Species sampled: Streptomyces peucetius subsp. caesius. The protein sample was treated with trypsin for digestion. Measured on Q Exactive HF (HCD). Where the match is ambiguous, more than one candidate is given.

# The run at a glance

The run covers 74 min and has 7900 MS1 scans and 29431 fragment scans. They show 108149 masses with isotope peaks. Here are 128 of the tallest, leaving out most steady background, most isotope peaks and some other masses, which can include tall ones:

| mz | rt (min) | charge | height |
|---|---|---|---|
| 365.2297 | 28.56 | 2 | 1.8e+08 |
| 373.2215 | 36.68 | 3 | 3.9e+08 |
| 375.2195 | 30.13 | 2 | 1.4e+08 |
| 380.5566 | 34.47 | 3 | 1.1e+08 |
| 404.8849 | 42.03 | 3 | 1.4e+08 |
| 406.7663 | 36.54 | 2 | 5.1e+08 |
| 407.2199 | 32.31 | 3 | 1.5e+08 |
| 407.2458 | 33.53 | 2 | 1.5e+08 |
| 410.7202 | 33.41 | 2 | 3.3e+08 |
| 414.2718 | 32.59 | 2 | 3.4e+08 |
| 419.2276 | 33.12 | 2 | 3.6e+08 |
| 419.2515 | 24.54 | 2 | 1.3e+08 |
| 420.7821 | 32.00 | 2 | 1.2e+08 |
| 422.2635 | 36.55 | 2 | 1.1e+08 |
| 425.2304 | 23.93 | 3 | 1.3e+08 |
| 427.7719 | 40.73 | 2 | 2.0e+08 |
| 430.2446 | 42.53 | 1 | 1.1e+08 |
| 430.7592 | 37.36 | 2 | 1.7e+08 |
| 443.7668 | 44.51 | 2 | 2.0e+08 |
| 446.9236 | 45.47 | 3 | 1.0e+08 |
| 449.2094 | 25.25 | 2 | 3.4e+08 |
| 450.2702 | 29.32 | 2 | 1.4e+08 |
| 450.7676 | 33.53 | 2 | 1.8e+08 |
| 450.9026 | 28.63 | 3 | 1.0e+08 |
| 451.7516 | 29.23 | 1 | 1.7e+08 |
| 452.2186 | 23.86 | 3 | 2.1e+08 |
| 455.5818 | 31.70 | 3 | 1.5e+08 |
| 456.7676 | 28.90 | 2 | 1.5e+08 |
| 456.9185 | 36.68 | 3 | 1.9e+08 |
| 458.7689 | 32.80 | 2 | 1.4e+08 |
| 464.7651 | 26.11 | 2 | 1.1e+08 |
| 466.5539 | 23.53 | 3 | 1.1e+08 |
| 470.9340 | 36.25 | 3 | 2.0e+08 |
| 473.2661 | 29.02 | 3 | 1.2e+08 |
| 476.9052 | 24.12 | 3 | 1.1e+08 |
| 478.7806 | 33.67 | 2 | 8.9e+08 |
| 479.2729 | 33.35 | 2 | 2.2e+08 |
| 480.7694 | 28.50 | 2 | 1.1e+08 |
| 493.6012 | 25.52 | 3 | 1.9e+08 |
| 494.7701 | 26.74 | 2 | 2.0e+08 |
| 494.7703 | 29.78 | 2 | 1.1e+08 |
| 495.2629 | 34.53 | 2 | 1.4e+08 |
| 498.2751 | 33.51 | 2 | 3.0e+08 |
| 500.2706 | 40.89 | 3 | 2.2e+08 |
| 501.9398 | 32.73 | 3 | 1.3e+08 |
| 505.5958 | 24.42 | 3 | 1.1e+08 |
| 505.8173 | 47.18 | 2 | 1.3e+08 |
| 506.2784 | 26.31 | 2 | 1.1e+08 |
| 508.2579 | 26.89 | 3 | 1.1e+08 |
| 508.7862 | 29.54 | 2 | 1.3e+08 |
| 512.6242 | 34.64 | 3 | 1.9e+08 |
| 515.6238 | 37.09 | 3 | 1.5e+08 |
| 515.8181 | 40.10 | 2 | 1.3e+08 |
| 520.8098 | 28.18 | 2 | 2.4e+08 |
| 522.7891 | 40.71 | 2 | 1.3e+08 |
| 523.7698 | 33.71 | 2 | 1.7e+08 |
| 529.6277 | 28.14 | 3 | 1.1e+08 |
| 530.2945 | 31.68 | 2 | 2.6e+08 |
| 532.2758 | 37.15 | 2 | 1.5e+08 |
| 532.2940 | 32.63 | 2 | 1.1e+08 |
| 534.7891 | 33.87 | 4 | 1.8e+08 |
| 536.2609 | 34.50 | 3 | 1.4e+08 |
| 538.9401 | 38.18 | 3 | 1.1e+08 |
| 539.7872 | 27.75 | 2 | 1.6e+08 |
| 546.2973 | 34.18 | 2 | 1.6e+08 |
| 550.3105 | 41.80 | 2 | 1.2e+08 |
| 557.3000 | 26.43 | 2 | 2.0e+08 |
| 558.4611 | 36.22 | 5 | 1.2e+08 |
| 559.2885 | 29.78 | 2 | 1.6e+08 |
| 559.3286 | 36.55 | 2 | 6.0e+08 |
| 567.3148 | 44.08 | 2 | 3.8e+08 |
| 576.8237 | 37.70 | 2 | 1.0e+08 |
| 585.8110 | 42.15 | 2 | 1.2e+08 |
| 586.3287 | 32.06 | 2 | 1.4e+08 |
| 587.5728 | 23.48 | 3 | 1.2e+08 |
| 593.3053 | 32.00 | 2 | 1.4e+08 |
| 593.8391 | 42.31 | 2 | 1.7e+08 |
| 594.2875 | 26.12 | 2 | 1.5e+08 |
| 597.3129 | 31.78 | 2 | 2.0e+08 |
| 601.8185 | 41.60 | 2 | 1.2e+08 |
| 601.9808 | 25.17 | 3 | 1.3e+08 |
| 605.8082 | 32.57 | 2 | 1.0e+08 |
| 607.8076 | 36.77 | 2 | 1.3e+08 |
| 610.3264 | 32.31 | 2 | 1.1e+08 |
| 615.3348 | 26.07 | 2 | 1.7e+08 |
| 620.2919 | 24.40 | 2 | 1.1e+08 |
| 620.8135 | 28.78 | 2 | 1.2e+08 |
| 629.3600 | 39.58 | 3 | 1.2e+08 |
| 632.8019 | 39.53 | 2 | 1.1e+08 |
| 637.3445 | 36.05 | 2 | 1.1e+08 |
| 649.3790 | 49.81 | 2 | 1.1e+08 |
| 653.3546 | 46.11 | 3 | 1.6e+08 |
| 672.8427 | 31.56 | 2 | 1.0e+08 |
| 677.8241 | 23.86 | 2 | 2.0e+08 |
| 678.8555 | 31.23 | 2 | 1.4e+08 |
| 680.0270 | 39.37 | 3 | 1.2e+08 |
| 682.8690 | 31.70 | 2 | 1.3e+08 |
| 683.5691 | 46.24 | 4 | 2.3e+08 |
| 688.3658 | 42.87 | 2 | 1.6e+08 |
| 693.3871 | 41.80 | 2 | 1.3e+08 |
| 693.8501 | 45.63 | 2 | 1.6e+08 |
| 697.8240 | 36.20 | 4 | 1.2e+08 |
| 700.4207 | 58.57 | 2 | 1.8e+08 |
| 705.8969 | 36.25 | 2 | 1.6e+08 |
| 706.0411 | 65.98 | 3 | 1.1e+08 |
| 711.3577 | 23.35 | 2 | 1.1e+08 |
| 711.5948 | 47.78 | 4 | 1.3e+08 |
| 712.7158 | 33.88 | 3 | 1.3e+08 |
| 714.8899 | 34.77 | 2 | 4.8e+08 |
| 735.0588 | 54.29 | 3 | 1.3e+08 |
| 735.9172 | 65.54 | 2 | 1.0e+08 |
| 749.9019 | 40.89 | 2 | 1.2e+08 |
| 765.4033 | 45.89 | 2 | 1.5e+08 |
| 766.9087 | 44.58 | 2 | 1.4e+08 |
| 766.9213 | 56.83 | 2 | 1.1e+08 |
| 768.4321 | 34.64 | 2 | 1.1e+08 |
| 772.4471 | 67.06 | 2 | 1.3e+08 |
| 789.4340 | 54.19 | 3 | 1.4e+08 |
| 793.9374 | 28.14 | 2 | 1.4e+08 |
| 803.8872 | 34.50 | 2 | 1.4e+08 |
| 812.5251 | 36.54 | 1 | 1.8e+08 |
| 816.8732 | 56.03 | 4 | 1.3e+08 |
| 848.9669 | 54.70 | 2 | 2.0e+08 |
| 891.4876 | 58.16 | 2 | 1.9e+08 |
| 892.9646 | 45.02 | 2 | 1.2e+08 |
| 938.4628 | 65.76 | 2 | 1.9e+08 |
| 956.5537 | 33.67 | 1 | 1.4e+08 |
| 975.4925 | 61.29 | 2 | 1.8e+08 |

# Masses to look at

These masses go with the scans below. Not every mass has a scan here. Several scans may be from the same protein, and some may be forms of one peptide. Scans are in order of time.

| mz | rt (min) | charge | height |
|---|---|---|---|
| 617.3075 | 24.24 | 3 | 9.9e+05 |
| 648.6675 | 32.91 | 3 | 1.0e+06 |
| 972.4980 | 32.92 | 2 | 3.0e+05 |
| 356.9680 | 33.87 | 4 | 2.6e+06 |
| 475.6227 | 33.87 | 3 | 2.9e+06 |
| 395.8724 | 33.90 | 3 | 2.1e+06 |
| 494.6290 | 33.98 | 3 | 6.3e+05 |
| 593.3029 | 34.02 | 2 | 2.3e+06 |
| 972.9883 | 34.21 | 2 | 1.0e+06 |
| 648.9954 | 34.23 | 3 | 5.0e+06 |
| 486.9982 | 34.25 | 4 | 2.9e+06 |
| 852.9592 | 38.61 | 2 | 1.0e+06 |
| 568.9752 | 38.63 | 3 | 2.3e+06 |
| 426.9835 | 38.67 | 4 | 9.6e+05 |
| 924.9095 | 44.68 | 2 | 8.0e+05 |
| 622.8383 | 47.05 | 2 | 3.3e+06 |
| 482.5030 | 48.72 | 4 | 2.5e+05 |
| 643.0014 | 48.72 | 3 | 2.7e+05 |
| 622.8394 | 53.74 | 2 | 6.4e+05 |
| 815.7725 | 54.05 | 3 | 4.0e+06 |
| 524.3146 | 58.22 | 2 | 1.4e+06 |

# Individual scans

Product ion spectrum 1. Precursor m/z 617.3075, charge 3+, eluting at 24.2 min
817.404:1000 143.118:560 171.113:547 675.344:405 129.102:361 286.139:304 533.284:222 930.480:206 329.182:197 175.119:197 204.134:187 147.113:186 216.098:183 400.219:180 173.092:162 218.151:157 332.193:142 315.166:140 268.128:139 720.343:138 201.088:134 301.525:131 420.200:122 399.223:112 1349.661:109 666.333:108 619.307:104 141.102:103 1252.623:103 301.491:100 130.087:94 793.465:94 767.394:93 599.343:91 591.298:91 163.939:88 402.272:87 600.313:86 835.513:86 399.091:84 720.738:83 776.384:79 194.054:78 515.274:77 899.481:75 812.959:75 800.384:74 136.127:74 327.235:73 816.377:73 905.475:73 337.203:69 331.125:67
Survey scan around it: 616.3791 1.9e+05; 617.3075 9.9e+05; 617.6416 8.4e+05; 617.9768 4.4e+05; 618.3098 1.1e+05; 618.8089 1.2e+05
Annotated peaks: {"y1": 147.113, "y2": 204.134, "y3": 332.193, "y6": 619.307, "y7": 720.343, "y8": 817.404, "y9": 930.480, "y12 2+": 591.298, "y13": 1252.623, "y14 2+": 675.344, "b2": 171.113, "y1-H2O": 129.102, "y1-NH3": 130.087, "y3-NH3": 315.166, "y8-NH3": 800.384, "y14-H2O 2+": 666.333, "a2": 143.118, "int(AE-CO)": 173.092, "int(AE)": 201.088, "int(ENS)": 331.125, "int(PAGGH)": 420.200, "int(PAGGHL)": 533.284}
Candidate sequences:
  VAENSPAGGHLPTGTEQGK (99%)
Protein: NAD-glutamate dehydrogenase (OGH68_13615, A0ABY6I991)

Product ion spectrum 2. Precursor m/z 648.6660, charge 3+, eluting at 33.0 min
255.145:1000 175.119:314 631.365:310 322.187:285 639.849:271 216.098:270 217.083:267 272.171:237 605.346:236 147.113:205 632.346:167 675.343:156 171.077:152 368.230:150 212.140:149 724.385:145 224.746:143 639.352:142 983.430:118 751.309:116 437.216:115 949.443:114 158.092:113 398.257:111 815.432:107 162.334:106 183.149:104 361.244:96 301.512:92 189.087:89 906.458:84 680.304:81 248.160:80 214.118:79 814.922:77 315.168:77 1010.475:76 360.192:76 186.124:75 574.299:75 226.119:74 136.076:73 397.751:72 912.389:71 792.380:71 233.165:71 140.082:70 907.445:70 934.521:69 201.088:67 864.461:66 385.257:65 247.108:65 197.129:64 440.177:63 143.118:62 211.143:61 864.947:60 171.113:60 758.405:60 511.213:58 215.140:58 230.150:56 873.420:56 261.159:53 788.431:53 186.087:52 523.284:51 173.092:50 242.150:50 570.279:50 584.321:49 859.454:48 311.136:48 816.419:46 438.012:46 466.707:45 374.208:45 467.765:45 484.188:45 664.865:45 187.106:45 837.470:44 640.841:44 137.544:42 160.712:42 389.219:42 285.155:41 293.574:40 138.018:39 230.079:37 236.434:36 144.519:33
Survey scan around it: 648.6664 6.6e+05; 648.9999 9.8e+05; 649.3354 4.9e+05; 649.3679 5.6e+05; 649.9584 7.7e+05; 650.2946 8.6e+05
Annotated peaks: {"y1": 147.113, "y2": 248.160, "y3": 361.244, "y6": 724.385, "y7": 837.470, "y8": 934.521, "y8 2+": 467.765, "y11 2+": 664.865, "y14 2+": 814.922, "y15 2+": 864.461, "b2": 217.083, "b9": 1010.475, "b14 2+": 792.380, "y2-H2O": 230.150, "y10-H2O 2+": 605.346, "a2": 189.087, "imm. Y": 136.076}
Candidate sequences:
  TDVNGETRHPLYAELTK (99%)

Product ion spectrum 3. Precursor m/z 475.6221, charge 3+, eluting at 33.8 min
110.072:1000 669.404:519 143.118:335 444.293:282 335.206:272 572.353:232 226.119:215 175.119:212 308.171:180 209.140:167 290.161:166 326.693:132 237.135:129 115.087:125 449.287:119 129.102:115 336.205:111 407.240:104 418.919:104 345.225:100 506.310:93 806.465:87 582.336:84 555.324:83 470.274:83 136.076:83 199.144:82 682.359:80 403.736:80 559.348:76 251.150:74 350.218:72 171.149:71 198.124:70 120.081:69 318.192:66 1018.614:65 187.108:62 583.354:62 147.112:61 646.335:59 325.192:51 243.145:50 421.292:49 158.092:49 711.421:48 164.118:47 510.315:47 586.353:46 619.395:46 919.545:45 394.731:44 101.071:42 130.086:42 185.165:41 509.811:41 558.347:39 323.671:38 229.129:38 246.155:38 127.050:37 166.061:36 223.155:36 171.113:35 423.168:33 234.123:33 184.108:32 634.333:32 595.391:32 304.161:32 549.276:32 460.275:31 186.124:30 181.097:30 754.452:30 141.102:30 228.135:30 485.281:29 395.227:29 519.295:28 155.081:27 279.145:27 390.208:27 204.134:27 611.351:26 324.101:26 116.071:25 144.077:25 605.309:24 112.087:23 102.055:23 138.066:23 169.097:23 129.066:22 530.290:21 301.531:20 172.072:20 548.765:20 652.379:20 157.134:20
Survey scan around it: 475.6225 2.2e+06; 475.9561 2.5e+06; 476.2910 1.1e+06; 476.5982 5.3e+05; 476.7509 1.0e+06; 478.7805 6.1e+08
Annotated peaks: {"y1": 175.119, "y2": 246.155, "y3": 345.225, "y4": 444.293, "y5": 572.353, "y6": 669.404, "y6 2+": 335.206, "y7": 806.465, "y7 2+": 403.736, "y8": 919.545, "y8 2+": 460.275, "y9": 1018.614, "y9 2+": 509.811, "y10 2+": 559.348, "y11 3+": 418.919, "b2": 171.113, "b3": 308.171, "b4": 407.240, "b5": 506.310, "b6": 619.395, "y1-NH3": 158.092, "y2-NH3": 229.129, "y5-NH3": 555.324, "y6-NH3": 652.379, "y6-NH3 2+": 326.693, "y7-NH3 2+": 395.227, "b3-H2O": 290.161, "a2": 143.118, "int(VV-CO)": 171.149, "int(PQ-CO)": 198.124, "int(VV)": 199.144, "int(HV-CO)": 209.140, "int(IH-CO)": 223.155, "int(PQ)": 226.119, "int(QV)": 228.135, "int(HV)": 237.135, "int(IH)": 251.150, "int(HVV)": 336.205, "int(IHV)": 350.218, "int(IHVV)": 449.287, "imm. Q": 101.071, "imm. H": 110.072, "imm. R-NH3": 112.087, "y9 2+ 13C": 510.315}
Candidate sequences:
  GIHVVIHPQVVAR (99%)
Protein: NAD-glutamate dehydrogenase (OGH68_13615, A0ABY6I991)

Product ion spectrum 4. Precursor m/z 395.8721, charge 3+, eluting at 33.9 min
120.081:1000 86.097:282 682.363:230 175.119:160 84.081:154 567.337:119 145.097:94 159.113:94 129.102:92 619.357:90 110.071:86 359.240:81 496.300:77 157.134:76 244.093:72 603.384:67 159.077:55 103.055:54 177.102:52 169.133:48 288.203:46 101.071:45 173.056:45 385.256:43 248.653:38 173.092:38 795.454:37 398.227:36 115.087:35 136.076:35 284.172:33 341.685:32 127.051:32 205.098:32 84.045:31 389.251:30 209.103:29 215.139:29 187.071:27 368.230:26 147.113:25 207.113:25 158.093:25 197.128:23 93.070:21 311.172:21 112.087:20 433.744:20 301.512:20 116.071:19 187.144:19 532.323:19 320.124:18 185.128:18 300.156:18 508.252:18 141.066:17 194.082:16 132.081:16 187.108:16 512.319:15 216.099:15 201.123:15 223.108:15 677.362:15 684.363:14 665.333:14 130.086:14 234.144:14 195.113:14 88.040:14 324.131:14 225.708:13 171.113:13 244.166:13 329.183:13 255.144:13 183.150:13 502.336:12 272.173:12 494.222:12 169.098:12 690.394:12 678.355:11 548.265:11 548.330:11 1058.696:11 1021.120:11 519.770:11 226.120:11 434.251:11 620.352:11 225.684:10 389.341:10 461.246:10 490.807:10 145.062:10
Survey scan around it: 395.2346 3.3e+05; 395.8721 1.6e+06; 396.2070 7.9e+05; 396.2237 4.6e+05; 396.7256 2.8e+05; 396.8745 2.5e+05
Annotated peaks: {"y1": 175.119, "y2": 288.203, "y3": 359.240, "y4": 496.300, "y4 2+": 248.653, "y5": 567.337, "y5 2+": 284.172, "y6": 682.363, "y6 2+": 341.685, "y7": 795.454, "y7 2+": 398.227, "y8 2+": 433.744, "y10 2+": 519.770, "b2": 205.098, "b3": 320.124, "y1-NH3": 158.093, "y6-NH3": 665.333, "a2": 177.102, "int(GD-CO)": 145.062, "int(AI-CO)": 157.134, "int(DA-CO)": 159.077, "int(GD)": 173.056, "int(AI)": 185.128, "int(DA)": 187.071, "int(AH)": 209.103, "int(GDA)": 244.093, "int(DAI)": 300.156, "int(DAH)": 324.131, "imm. L/I": 86.097, "imm. D": 88.040, "imm. H": 110.071, "imm. R-NH3": 112.087, "imm. F": 120.081}
Candidate sequences:
  FGDAIDAHALR (99%)
Protein: NAD-glutamate dehydrogenase (OGH68_13615, A0ABY6I991)
Looks chimeric with: TASFPLR, charge 2, m/z 396.23; its peaks: b2 173.092, y3 385.256, y4 532.323, y5 619.357, y6 690.394

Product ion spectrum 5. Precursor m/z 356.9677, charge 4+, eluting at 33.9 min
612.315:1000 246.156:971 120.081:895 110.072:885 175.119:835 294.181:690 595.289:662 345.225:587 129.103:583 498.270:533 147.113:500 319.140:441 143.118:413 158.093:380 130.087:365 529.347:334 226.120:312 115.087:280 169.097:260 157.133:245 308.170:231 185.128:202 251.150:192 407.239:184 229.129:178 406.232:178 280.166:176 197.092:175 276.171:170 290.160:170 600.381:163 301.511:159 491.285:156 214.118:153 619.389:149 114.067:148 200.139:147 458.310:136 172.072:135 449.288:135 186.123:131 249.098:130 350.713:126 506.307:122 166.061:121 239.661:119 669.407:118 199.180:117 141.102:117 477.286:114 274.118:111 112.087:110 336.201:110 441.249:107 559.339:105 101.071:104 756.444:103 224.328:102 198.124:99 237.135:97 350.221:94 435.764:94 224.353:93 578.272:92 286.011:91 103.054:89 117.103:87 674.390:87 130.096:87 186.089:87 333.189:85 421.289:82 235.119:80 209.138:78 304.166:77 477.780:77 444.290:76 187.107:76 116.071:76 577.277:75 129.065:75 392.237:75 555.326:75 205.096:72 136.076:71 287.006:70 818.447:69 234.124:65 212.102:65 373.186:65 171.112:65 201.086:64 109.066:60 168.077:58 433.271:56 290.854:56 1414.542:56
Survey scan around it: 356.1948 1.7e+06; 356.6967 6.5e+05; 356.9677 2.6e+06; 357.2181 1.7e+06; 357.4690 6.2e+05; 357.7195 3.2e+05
The same neutral mass as scan 3, at another charge and at about the same time. Shared peaks include scan 3's b5, b6, y1, y2, y3, y4, y6 and y10 2+.
Annotated peaks: {"y1": 175.119, "y2": 246.156, "y3": 345.225, "y4": 444.290, "y6": 669.407, "y10 2+": 559.339, "b2": 171.112, "b3": 308.170, "b4": 407.239, "b5": 506.307, "b6": 619.389, "b7": 756.444, "b9 2+": 491.285, "y1-NH3": 158.093, "y2-NH3": 229.129, "y5-NH3": 555.326, "b3-H2O": 290.160, "a2": 143.118, "int(HVV)": 336.201, "int(IHVV)": 449.288, "imm. Q": 101.071, "imm. H": 110.072, "imm. R-NH3": 112.087}
Candidate sequences:
  GIHVVIHPQVVAR (99%)
Protein: NAD-glutamate dehydrogenase (OGH68_13615, A0ABY6I991)

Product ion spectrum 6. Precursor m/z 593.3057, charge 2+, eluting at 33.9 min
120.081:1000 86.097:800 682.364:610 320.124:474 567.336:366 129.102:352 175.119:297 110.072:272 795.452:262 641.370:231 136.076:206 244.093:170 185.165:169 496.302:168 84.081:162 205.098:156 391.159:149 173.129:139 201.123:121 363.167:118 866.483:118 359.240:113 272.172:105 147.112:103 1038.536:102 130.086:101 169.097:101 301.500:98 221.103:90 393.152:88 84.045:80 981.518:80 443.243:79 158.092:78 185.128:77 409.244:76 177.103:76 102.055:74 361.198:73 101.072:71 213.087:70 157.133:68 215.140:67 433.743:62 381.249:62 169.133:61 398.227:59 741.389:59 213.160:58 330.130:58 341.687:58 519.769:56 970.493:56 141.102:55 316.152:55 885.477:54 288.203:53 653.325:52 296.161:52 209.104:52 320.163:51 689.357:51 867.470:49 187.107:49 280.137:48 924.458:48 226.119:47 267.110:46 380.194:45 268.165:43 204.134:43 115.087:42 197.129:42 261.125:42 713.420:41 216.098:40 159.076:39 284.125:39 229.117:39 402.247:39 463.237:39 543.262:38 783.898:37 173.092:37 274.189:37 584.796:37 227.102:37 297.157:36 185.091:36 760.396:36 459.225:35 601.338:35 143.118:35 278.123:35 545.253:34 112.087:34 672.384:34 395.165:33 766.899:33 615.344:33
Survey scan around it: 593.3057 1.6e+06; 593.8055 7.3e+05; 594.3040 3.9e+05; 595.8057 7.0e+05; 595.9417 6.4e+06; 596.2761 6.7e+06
Same neutral mass as scan 4, in a different charge state and at about the same time. Shared peaks include that scan's y4, y5, y6, y6 2+, y7, y7 2+, y8 2+ and y10 2+.
Annotated peaks: {"y1": 175.119, "y2": 288.203, "y3": 359.240, "y4": 496.302, "y5": 567.336, "y6": 682.364, "y6 2+": 341.687, "y7": 795.452, "y7 2+": 398.227, "y8": 866.483, "y8 2+": 433.743, "y9": 981.518, "y10": 1038.536, "y10 2+": 519.769, "b2": 205.098, "b3": 320.124, "b4": 391.159, "y1-NH3": 158.092, "a2": 177.103, "a4": 363.167, "parent-NH3 2+": 584.796, "int(AI-CO)": 157.133, "int(AI)": 185.128, "int(ID-CO)": 201.123, "int(AH)": 209.104, "int(ID)": 229.117, "int(GDA)": 244.093, "int(DAHA)": 395.165, "imm. L/I": 86.097, "imm. H": 110.072, "imm. R-NH3": 112.087, "imm. F": 120.081}
Candidate sequences:
  FGDAIDAHALR (99%)
Protein: NAD-glutamate dehydrogenase (OGH68_13615, A0ABY6I991)

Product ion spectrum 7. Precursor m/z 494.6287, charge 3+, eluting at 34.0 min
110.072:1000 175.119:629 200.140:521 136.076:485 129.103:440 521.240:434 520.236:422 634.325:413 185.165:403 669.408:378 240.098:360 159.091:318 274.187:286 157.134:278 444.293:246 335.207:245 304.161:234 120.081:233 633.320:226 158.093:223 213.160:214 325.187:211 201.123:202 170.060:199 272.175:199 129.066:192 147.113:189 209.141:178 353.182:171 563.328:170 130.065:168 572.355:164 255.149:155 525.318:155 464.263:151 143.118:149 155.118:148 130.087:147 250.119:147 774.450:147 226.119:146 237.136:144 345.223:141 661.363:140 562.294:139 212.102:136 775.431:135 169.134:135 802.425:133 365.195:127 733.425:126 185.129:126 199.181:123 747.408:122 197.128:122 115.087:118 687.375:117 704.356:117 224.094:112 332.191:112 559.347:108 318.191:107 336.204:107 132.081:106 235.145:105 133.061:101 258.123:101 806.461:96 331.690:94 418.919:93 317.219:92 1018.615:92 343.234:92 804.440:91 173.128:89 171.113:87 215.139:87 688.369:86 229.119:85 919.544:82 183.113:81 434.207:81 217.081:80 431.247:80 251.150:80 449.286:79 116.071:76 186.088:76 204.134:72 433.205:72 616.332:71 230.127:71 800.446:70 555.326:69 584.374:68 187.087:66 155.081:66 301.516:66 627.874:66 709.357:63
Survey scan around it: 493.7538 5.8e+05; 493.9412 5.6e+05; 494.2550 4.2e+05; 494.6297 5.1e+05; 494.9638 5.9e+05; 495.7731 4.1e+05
Compared with scan 3, the neutral mass is about 57.02 Da heavier. Shared peaks include scan 3's y5, y6, y6 2+, y7, y8, y9, y10 2+ and y11 3+. Shifted by that mass: scan 3's b3 to 365.195, b4 to 464.263, b5 to 563.328.
Annotated peaks: {"y1": 175.119, "y3": 345.223, "y4": 444.293, "y5": 572.355, "y6": 669.408, "y6 2+": 335.207, "y7": 806.461, "y8": 919.544, "y9": 1018.615, "y10 2+": 559.347, "y11 2+": 627.874, "y11 3+": 418.919, "b3": 365.195, "b4": 464.263, "b5": 563.328, "y1-NH3": 158.093, "y5-NH3": 555.326, "a2": 200.140, "int(PQV)": 325.187, "int(HVV)": 336.204, "int(IHVV)": 449.286, "imm. H": 110.072}
Candidate sequences:
  (cam)-GIHVVIHPQVVAR (65%)
  GIH(cam)VVIHPQVVAR (5%)
The doubt is over which residue is modified.
Protein: NAD-glutamate dehydrogenase (OGH68_13615, A0ABY6I991), if the peptide is right

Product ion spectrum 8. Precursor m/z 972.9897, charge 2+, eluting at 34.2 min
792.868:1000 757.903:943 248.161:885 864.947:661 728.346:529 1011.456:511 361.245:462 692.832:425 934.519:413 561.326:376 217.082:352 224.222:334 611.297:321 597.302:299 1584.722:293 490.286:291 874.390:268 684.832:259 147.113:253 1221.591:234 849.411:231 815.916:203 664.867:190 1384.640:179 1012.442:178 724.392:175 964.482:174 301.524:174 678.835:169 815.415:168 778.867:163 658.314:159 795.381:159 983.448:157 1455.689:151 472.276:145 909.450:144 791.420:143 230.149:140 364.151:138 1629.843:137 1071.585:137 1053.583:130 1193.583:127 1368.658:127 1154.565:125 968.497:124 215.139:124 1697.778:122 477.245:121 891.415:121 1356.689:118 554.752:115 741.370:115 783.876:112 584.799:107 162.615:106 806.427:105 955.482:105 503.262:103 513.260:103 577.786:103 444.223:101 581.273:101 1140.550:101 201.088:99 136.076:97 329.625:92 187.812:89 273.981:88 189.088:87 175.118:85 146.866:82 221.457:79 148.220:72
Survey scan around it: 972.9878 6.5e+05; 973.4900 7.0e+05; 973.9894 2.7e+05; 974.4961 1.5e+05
Relative to scan 2, this peptide measures about 0.99 Da heavier. The peaks in common include scan 2's b2, y1, y2, y3, y6, y8 and y11 2+. Moved by the same mass, divided by the ion's charge: scan 2's b9 to 1011.456, b14 2+ to 792.868, y14 2+ to 815.415, y15 2+ to 864.947.
Annotated peaks: {"y1": 147.113, "y2": 248.161, "y3": 361.245, "y4": 490.286, "y5": 561.326, "y6": 724.392, "y8": 934.519, "y9": 1071.585, "y11 2+": 664.867, "y13 2+": 757.903, "y14": 1629.843, "y14 2+": 815.415, "y15 2+": 864.947, "b2": 217.082, "b8": 874.390, "b9": 1011.456, "b10 2+": 554.752, "b11": 1221.591, "b11 2+": 611.297, "b12": 1384.640, "b12 2+": 692.832, "b13": 1455.689, "b13 2+": 728.346, "b14": 1584.722, "b14 2+": 792.868, "b15 2+": 849.411, "y2-H2O": 230.149, "y4-H2O": 472.276, "y9-H2O": 1053.583, "b16-NH3 2+": 891.415, "a2": 189.088, "a9": 983.448, "parent-NH3 2+": 964.482, "int(AE)": 201.088, "int(LT)": 215.139, "int(YAE)": 364.151, "int(GETR)": 444.223, "imm. Y": 136.076, "y14 2+ 13C": 815.916}
Candidate sequences:
  TDVN(deam)GETRHPLYAELTK (99%)

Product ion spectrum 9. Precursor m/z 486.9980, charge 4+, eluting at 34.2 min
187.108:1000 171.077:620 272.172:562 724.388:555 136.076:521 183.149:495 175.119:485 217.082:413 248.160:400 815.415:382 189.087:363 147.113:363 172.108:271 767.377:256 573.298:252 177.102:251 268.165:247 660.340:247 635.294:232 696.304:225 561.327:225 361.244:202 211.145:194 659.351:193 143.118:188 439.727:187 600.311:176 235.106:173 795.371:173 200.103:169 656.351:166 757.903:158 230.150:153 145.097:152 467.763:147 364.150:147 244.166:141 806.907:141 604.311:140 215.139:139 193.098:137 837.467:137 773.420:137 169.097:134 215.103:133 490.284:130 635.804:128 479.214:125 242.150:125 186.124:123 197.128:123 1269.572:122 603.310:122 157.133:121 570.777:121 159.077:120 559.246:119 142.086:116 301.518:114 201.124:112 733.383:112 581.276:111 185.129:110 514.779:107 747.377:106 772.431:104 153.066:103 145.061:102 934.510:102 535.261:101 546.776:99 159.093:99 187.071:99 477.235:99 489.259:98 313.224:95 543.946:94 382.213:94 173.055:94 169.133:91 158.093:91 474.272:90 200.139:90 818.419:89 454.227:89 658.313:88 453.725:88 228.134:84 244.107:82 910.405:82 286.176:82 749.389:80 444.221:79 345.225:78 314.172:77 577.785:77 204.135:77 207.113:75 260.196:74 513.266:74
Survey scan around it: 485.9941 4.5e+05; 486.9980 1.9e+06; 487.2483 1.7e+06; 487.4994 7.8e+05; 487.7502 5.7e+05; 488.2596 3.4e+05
Same neutral mass as scan 8, at another charge and at about the same time. Recurring here: that scan's y1, y2, y3, y4, y5, y6, y13 2+ and y14 2+.
Annotated peaks: {"y1": 147.113, "y2": 248.160, "y3": 361.244, "y4": 490.284, "y5": 561.327, "y6": 724.388, "y7": 837.467, "y8 2+": 467.763, "y13 2+": 757.903, "y14 2+": 815.415, "y14 3+": 543.946, "b2": 217.082, "y2-H2O": 230.150, "y11-NH3 2+": 656.351, "y13-NH3 2+": 749.389, "y14-NH3 2+": 806.907, "a2": 189.087, "int(AEL)": 314.172, "int(YAE)": 364.150, "int(GETR)": 444.221, "int(LYAE)": 477.235, "imm. Y": 136.076}
Candidate sequences:
  TDVN(deam)GETRHPLYAELTK (90%)

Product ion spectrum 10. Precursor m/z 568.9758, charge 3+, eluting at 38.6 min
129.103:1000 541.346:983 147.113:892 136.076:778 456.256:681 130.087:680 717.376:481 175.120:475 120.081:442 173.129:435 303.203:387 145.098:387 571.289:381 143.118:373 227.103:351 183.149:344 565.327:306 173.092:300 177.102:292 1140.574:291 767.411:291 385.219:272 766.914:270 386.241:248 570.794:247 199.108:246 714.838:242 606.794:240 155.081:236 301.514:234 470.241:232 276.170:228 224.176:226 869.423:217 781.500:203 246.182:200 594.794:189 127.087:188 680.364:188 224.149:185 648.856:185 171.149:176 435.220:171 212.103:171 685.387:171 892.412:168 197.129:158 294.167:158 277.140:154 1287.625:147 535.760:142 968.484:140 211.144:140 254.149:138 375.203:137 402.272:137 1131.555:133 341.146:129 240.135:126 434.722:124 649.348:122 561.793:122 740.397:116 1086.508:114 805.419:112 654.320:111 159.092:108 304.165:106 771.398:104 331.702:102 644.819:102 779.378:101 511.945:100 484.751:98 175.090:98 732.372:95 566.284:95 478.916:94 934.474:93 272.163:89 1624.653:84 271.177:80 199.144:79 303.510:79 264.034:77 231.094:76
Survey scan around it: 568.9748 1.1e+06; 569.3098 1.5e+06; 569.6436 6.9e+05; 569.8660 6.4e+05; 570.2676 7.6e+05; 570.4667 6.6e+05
Annotated peaks: {"y1": 147.113, "y2": 246.182, "y3": 303.203, "y4": 402.272, "y6": 680.364, "y11 2+": 648.856, "y12 2+": 717.376, "y13 2+": 766.914, "b2": 173.092, "b3": 272.163, "b5": 565.327, "b7 2+": 375.203, "b10": 1140.574, "b10 2+": 570.794, "y1-H2O": 129.103, "y1-NH3": 130.087, "y8-NH3 2+": 470.241, "b2-H2O": 155.081, "b3-H2O": 254.149, "b7-NH3": 732.372, "b10-H2O 2+": 561.793, "b14-NH3 2+": 771.398, "a2": 145.098, "imm. Y": 136.076, "y13 2+ 13C": 767.411}
Candidate sequences:
  ATVHRPSYLDYVGVK (99%)
Protein: NAD-glutamate dehydrogenase (OGH68_13615, A0ABY6I991)

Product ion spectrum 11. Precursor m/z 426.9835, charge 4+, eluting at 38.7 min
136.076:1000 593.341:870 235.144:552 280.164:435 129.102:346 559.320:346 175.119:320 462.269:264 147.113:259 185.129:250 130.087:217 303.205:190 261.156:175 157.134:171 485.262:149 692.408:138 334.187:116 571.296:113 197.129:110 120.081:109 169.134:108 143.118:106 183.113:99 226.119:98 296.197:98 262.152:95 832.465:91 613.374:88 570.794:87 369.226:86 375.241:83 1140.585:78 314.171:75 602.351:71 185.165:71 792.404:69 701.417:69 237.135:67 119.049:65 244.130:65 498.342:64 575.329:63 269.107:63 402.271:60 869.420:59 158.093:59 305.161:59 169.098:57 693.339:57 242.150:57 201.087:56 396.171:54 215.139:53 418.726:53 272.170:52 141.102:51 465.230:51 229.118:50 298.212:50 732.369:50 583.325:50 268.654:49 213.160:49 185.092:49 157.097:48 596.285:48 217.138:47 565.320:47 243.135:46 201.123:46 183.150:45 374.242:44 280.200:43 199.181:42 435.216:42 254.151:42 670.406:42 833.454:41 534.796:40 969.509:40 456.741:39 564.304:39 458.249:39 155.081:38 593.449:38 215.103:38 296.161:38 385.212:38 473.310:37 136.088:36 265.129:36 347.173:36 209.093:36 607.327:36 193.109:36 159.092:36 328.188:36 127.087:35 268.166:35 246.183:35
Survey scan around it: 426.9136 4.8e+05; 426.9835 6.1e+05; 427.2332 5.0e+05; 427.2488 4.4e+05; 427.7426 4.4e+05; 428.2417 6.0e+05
The same neutral mass as scan 10, at another charge and at about the same time. The peaks in common include that scan's b5, b10, b10 2+, y1, y2, y3 and y4.
Annotated peaks: {"y1": 147.113, "y2": 246.183, "y3": 303.205, "y4": 402.271, "b5": 565.320, "b8 2+": 456.741, "b10": 1140.585, "b10 2+": 570.794, "b11 3+": 435.216, "y1-H2O": 129.102, "y1-NH3": 130.087, "b2-H2O": 155.081, "b3-H2O": 254.151, "b7-NH3": 732.369, "b12-NH3 2+": 693.339, "imm. Y": 136.076, "b10 2+ 13C": 571.296}
Candidate sequences:
  ATVHRPSYLDYVGVK (99%)
Protein: NAD-glutamate dehydrogenase (OGH68_13615, A0ABY6I991)
Looks chimeric with: IPVHMVEVINK, charge 3, m/z 426.91; its peaks: y2 261.156, y3 374.242, y4 473.310, y5 602.351, y6 701.417, y7 832.465

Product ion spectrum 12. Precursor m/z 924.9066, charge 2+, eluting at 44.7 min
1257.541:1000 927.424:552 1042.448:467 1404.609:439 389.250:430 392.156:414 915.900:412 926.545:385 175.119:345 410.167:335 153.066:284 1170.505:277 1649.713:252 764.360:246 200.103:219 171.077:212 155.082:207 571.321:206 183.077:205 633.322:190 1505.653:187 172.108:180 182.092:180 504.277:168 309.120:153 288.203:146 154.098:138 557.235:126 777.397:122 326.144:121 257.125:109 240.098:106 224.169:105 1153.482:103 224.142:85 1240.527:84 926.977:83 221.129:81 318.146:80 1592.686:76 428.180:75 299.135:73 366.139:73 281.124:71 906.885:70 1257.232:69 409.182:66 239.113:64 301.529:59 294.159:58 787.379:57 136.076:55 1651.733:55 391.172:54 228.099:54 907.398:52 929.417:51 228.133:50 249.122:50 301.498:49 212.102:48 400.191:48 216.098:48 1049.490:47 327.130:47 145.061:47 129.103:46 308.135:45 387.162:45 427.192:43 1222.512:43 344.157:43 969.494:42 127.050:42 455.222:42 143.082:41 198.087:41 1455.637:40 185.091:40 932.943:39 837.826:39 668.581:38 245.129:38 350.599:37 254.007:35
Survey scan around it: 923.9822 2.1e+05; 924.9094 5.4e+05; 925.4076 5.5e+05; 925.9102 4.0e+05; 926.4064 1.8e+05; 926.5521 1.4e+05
Annotated peaks: {"y1": 175.119, "y2": 288.203, "y3": 389.250, "y4": 504.277, "y5": 633.322, "y6": 764.360, "y7": 927.424, "y8": 1042.448, "y9": 1170.505, "y10": 1257.541, "y11": 1404.609, "y12": 1505.653, "y13": 1592.686, "y14": 1649.713, "b2": 200.103, "b3": 257.125, "b4": 344.157, "y9-NH3": 1153.482, "y10-NH3": 1240.527, "b2-H2O": 182.092, "b2-NH3": 183.077, "b3-H2O": 239.113, "b3-NH3": 240.098, "b4-H2O": 326.144, "b4-NH3": 327.130, "b5-H2O": 427.192, "b5-NH3": 428.180, "a2": 172.108, "parent-H2O 2+": 915.900, "int(GS-H2O)": 127.050, "int(GS)": 145.061, "int(SQ-H2O)": 198.087, "int(SQ)": 216.098, "int(TF-CO)": 221.129, "int(TF)": 249.122, "imm. Y": 136.076}
Candidate sequences:
  QAGSTFSQDYMEDTLR (99%)
Protein: NAD-glutamate dehydrogenase (OGH68_13615, A0ABY6I991)

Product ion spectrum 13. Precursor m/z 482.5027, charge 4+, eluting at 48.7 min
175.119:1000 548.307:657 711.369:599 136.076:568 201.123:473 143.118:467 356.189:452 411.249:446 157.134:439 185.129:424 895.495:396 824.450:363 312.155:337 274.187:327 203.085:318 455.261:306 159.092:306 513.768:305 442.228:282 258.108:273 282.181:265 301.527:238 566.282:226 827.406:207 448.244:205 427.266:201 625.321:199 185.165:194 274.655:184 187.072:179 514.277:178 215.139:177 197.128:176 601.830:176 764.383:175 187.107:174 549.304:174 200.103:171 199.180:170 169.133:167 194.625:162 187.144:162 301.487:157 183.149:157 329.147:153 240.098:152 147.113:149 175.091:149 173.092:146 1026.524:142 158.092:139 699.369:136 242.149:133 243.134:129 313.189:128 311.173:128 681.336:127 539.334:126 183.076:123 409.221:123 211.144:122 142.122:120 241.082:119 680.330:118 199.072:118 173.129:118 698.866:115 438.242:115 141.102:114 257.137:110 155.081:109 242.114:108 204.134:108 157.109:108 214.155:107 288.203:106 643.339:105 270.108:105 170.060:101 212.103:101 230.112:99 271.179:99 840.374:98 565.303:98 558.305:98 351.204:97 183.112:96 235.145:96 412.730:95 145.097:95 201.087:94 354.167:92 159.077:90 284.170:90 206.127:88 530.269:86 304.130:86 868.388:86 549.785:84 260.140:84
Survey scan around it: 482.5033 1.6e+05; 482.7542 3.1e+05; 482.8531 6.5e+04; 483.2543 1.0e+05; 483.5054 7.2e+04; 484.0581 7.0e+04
Annotated peaks: {"y1": 175.119, "y2": 274.187, "y3": 411.249, "y3 2+": 206.127, "y4": 548.307, "y4 2+": 274.655, "y5": 711.369, "y5 2+": 356.189, "y6": 824.450, "y6 2+": 412.730, "y7": 895.495, "y7 2+": 448.244, "y8": 1026.524, "y8 2+": 513.768, "y11 2+": 643.339, "b2": 185.129, "b3": 313.189, "b4": 442.228, "b15 2+": 827.406, "y1-H2O": 157.109, "y1-NH3": 158.092, "b6-NH3": 625.321, "a2": 157.134, "int(TAM)": 304.130, "int(AQE)": 329.147, "imm. Y": 136.076}
Candidate sequences:
  LAQELSSTAMALYHHVR (99%)

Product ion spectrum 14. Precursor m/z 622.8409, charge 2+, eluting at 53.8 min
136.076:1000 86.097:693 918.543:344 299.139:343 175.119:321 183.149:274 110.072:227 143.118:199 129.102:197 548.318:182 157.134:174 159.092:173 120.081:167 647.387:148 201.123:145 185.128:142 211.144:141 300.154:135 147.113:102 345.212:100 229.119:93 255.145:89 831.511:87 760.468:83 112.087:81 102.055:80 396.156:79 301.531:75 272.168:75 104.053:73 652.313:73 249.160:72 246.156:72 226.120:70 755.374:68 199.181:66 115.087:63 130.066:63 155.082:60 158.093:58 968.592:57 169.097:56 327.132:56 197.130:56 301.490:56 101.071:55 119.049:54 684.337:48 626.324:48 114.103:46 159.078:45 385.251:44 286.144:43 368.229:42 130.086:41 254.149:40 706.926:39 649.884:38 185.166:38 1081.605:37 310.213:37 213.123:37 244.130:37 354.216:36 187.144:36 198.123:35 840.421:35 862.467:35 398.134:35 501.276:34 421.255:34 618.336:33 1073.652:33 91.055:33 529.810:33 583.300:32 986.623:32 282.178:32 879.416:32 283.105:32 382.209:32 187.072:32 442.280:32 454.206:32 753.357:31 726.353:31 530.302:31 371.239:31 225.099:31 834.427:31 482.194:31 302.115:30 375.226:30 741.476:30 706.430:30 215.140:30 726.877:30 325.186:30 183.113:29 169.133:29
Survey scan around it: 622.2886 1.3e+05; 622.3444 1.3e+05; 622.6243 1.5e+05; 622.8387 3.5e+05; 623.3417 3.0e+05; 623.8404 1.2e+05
Annotated peaks: {"y1": 175.119, "y2": 272.168, "y3": 385.251, "y4": 548.318, "y5": 647.387, "y6": 760.468, "y7": 831.511, "y8": 918.543, "y9": 1081.605, "b2": 327.132, "y1-NH3": 158.093, "y2-NH3": 255.145, "y3-NH3": 368.229, "b3-H2O": 396.156, "a2": 299.139, "int(AL-CO)": 157.134, "int(SA)": 159.078, "int(LP-CO)": 183.149, "int(AL)": 185.128, "int(LP)": 211.144, "imm. L/I": 86.097, "imm. R-NH3": 112.087, "imm. Y": 136.076}
Candidate sequences:
  YYSALVYLPR (99%)
Protein: NAD-glutamate dehydrogenase (OGH68_13615, A0ABY6I991)

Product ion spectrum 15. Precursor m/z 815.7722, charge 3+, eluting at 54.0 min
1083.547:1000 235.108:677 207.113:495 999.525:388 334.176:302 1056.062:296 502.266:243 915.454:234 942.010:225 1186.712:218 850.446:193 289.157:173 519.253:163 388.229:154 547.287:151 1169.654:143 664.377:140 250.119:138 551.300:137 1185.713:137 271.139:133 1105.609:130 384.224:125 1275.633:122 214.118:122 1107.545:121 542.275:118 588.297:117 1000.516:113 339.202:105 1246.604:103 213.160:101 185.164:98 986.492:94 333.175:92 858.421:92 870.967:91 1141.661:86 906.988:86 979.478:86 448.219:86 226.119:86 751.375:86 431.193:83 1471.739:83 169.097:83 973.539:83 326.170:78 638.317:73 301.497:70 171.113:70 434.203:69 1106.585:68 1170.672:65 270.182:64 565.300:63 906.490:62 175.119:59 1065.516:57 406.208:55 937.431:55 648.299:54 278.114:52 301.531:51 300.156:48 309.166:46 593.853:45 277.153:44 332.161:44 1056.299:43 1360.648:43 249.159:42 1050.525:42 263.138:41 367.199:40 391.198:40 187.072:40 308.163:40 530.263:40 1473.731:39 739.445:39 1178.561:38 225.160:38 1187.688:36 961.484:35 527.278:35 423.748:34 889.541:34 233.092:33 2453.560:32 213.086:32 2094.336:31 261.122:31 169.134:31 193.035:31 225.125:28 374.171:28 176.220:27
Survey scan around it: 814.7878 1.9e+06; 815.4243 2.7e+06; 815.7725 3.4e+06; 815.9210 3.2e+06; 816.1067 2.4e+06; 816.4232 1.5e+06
Annotated peaks: none made
Candidate sequences: unidentified

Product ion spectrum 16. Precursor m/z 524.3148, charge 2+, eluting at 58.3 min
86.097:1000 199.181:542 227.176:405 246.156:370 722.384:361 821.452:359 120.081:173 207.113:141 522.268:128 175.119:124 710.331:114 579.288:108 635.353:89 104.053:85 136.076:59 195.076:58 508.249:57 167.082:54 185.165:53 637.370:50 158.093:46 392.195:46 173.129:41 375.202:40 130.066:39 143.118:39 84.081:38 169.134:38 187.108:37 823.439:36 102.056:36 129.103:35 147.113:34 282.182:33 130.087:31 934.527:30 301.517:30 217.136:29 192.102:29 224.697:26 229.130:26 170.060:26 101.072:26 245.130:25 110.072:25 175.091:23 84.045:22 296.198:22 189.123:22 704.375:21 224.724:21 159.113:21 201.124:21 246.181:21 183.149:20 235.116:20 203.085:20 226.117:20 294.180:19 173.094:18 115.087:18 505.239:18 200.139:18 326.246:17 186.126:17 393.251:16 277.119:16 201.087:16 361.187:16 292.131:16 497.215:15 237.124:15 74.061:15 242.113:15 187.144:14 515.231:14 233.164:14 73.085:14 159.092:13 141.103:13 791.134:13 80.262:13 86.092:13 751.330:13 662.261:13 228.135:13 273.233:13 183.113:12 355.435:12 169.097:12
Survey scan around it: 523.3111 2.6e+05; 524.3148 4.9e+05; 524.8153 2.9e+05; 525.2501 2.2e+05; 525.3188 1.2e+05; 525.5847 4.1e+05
Annotated peaks: {"y1": 175.119, "y2": 246.156, "y3": 375.202, "y4": 522.268, "y5": 635.353, "y6": 722.384, "y7": 821.452, "b2": 227.176, "b3": 326.246, "y1-NH3": 158.093, "y2-NH3": 229.130, "y4-NH3": 505.239, "y6-H2O": 704.375, "a2": 199.181, "int(VS-CO)": 159.113, "int(VS-H2O)": 169.097, "int(EA-CO)": 173.094, "int(SL-CO)": 173.129, "int(SL-H2O)": 183.113, "int(VS)": 187.108, "int(EA)": 201.087, "int(SL)": 201.124, "int(FE)": 277.119, "imm. E-H2O": 84.045, "imm. L/I": 86.097, "imm. E": 102.056, "imm. F": 120.081}
Candidate sequences:
  LLVSLFEAR (99%)
Protein: NAD-glutamate dehydrogenase (OGH68_13615, A0ABY6I991)
Looks chimeric with: SFGSTAEAIMAFDAR, charge 3, m/z 525.25; its peaks: b3 292.131, y4 508.249, y5 579.288, y6 710.331, b8 751.330

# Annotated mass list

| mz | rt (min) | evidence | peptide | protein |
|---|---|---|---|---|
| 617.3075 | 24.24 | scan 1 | VAENSPAGGHLPTGTEQGK | NAD-glutamate dehydrogenase (A0ABY6I991) |
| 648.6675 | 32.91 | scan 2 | TDVNGETRHPLYAELTK | - |
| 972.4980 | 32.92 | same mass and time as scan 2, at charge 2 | TDVNGETRHPLYAELTK | - |
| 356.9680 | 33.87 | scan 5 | GIHVVIHPQVVAR | NAD-glutamate dehydrogenase (A0ABY6I991) |
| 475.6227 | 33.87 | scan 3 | GIHVVIHPQVVAR | NAD-glutamate dehydrogenase (A0ABY6I991) |
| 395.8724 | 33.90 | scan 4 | FGDAIDAHALR | NAD-glutamate dehydrogenase (A0ABY6I991) |
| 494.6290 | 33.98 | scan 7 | (cam)-GIHVVIHPQVVAR (uncertain) | NAD-glutamate dehydrogenase (A0ABY6I991), if the peptide is right |
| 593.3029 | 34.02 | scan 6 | FGDAIDAHALR | NAD-glutamate dehydrogenase (A0ABY6I991) |
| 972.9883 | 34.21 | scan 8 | TDVN(deam)GETRHPLYAELTK | - |
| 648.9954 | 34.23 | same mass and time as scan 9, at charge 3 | TDVN(deam)GETRHPLYAELTK | - |
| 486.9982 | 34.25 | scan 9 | TDVN(deam)GETRHPLYAELTK | - |
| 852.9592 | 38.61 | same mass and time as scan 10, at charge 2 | ATVHRPSYLDYVGVK | NAD-glutamate dehydrogenase (A0ABY6I991) |
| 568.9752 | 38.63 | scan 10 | ATVHRPSYLDYVGVK | NAD-glutamate dehydrogenase (A0ABY6I991) |
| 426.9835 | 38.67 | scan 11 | ATVHRPSYLDYVGVK | NAD-glutamate dehydrogenase (A0ABY6I991) |
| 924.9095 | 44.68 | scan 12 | QAGSTFSQDYMEDTLR | NAD-glutamate dehydrogenase (A0ABY6I991) |
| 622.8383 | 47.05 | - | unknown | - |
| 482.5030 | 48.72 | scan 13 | LAQELSSTAMALYHHVR | - |
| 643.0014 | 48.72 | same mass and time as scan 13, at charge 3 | LAQELSSTAMALYHHVR | - |
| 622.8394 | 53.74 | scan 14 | YYSALVYLPR | NAD-glutamate dehydrogenase (A0ABY6I991) |
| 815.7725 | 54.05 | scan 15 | unknown | - |
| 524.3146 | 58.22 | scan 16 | LLVSLFEAR | NAD-glutamate dehydrogenase (A0ABY6I991) |

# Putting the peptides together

- Scans 1, 3, 4, 5, 6, 10, 11, 12, 14 and 16: 7 peptides of NAD-glutamate dehydrogenase (OGH68_13615, A0ABY6I991). These scans cover residues 19-37, 132-144, 322-336, 440-449, 707-722, 730-738 and 1350-1360 of its 1644 residues. Scan 7 may belong here too.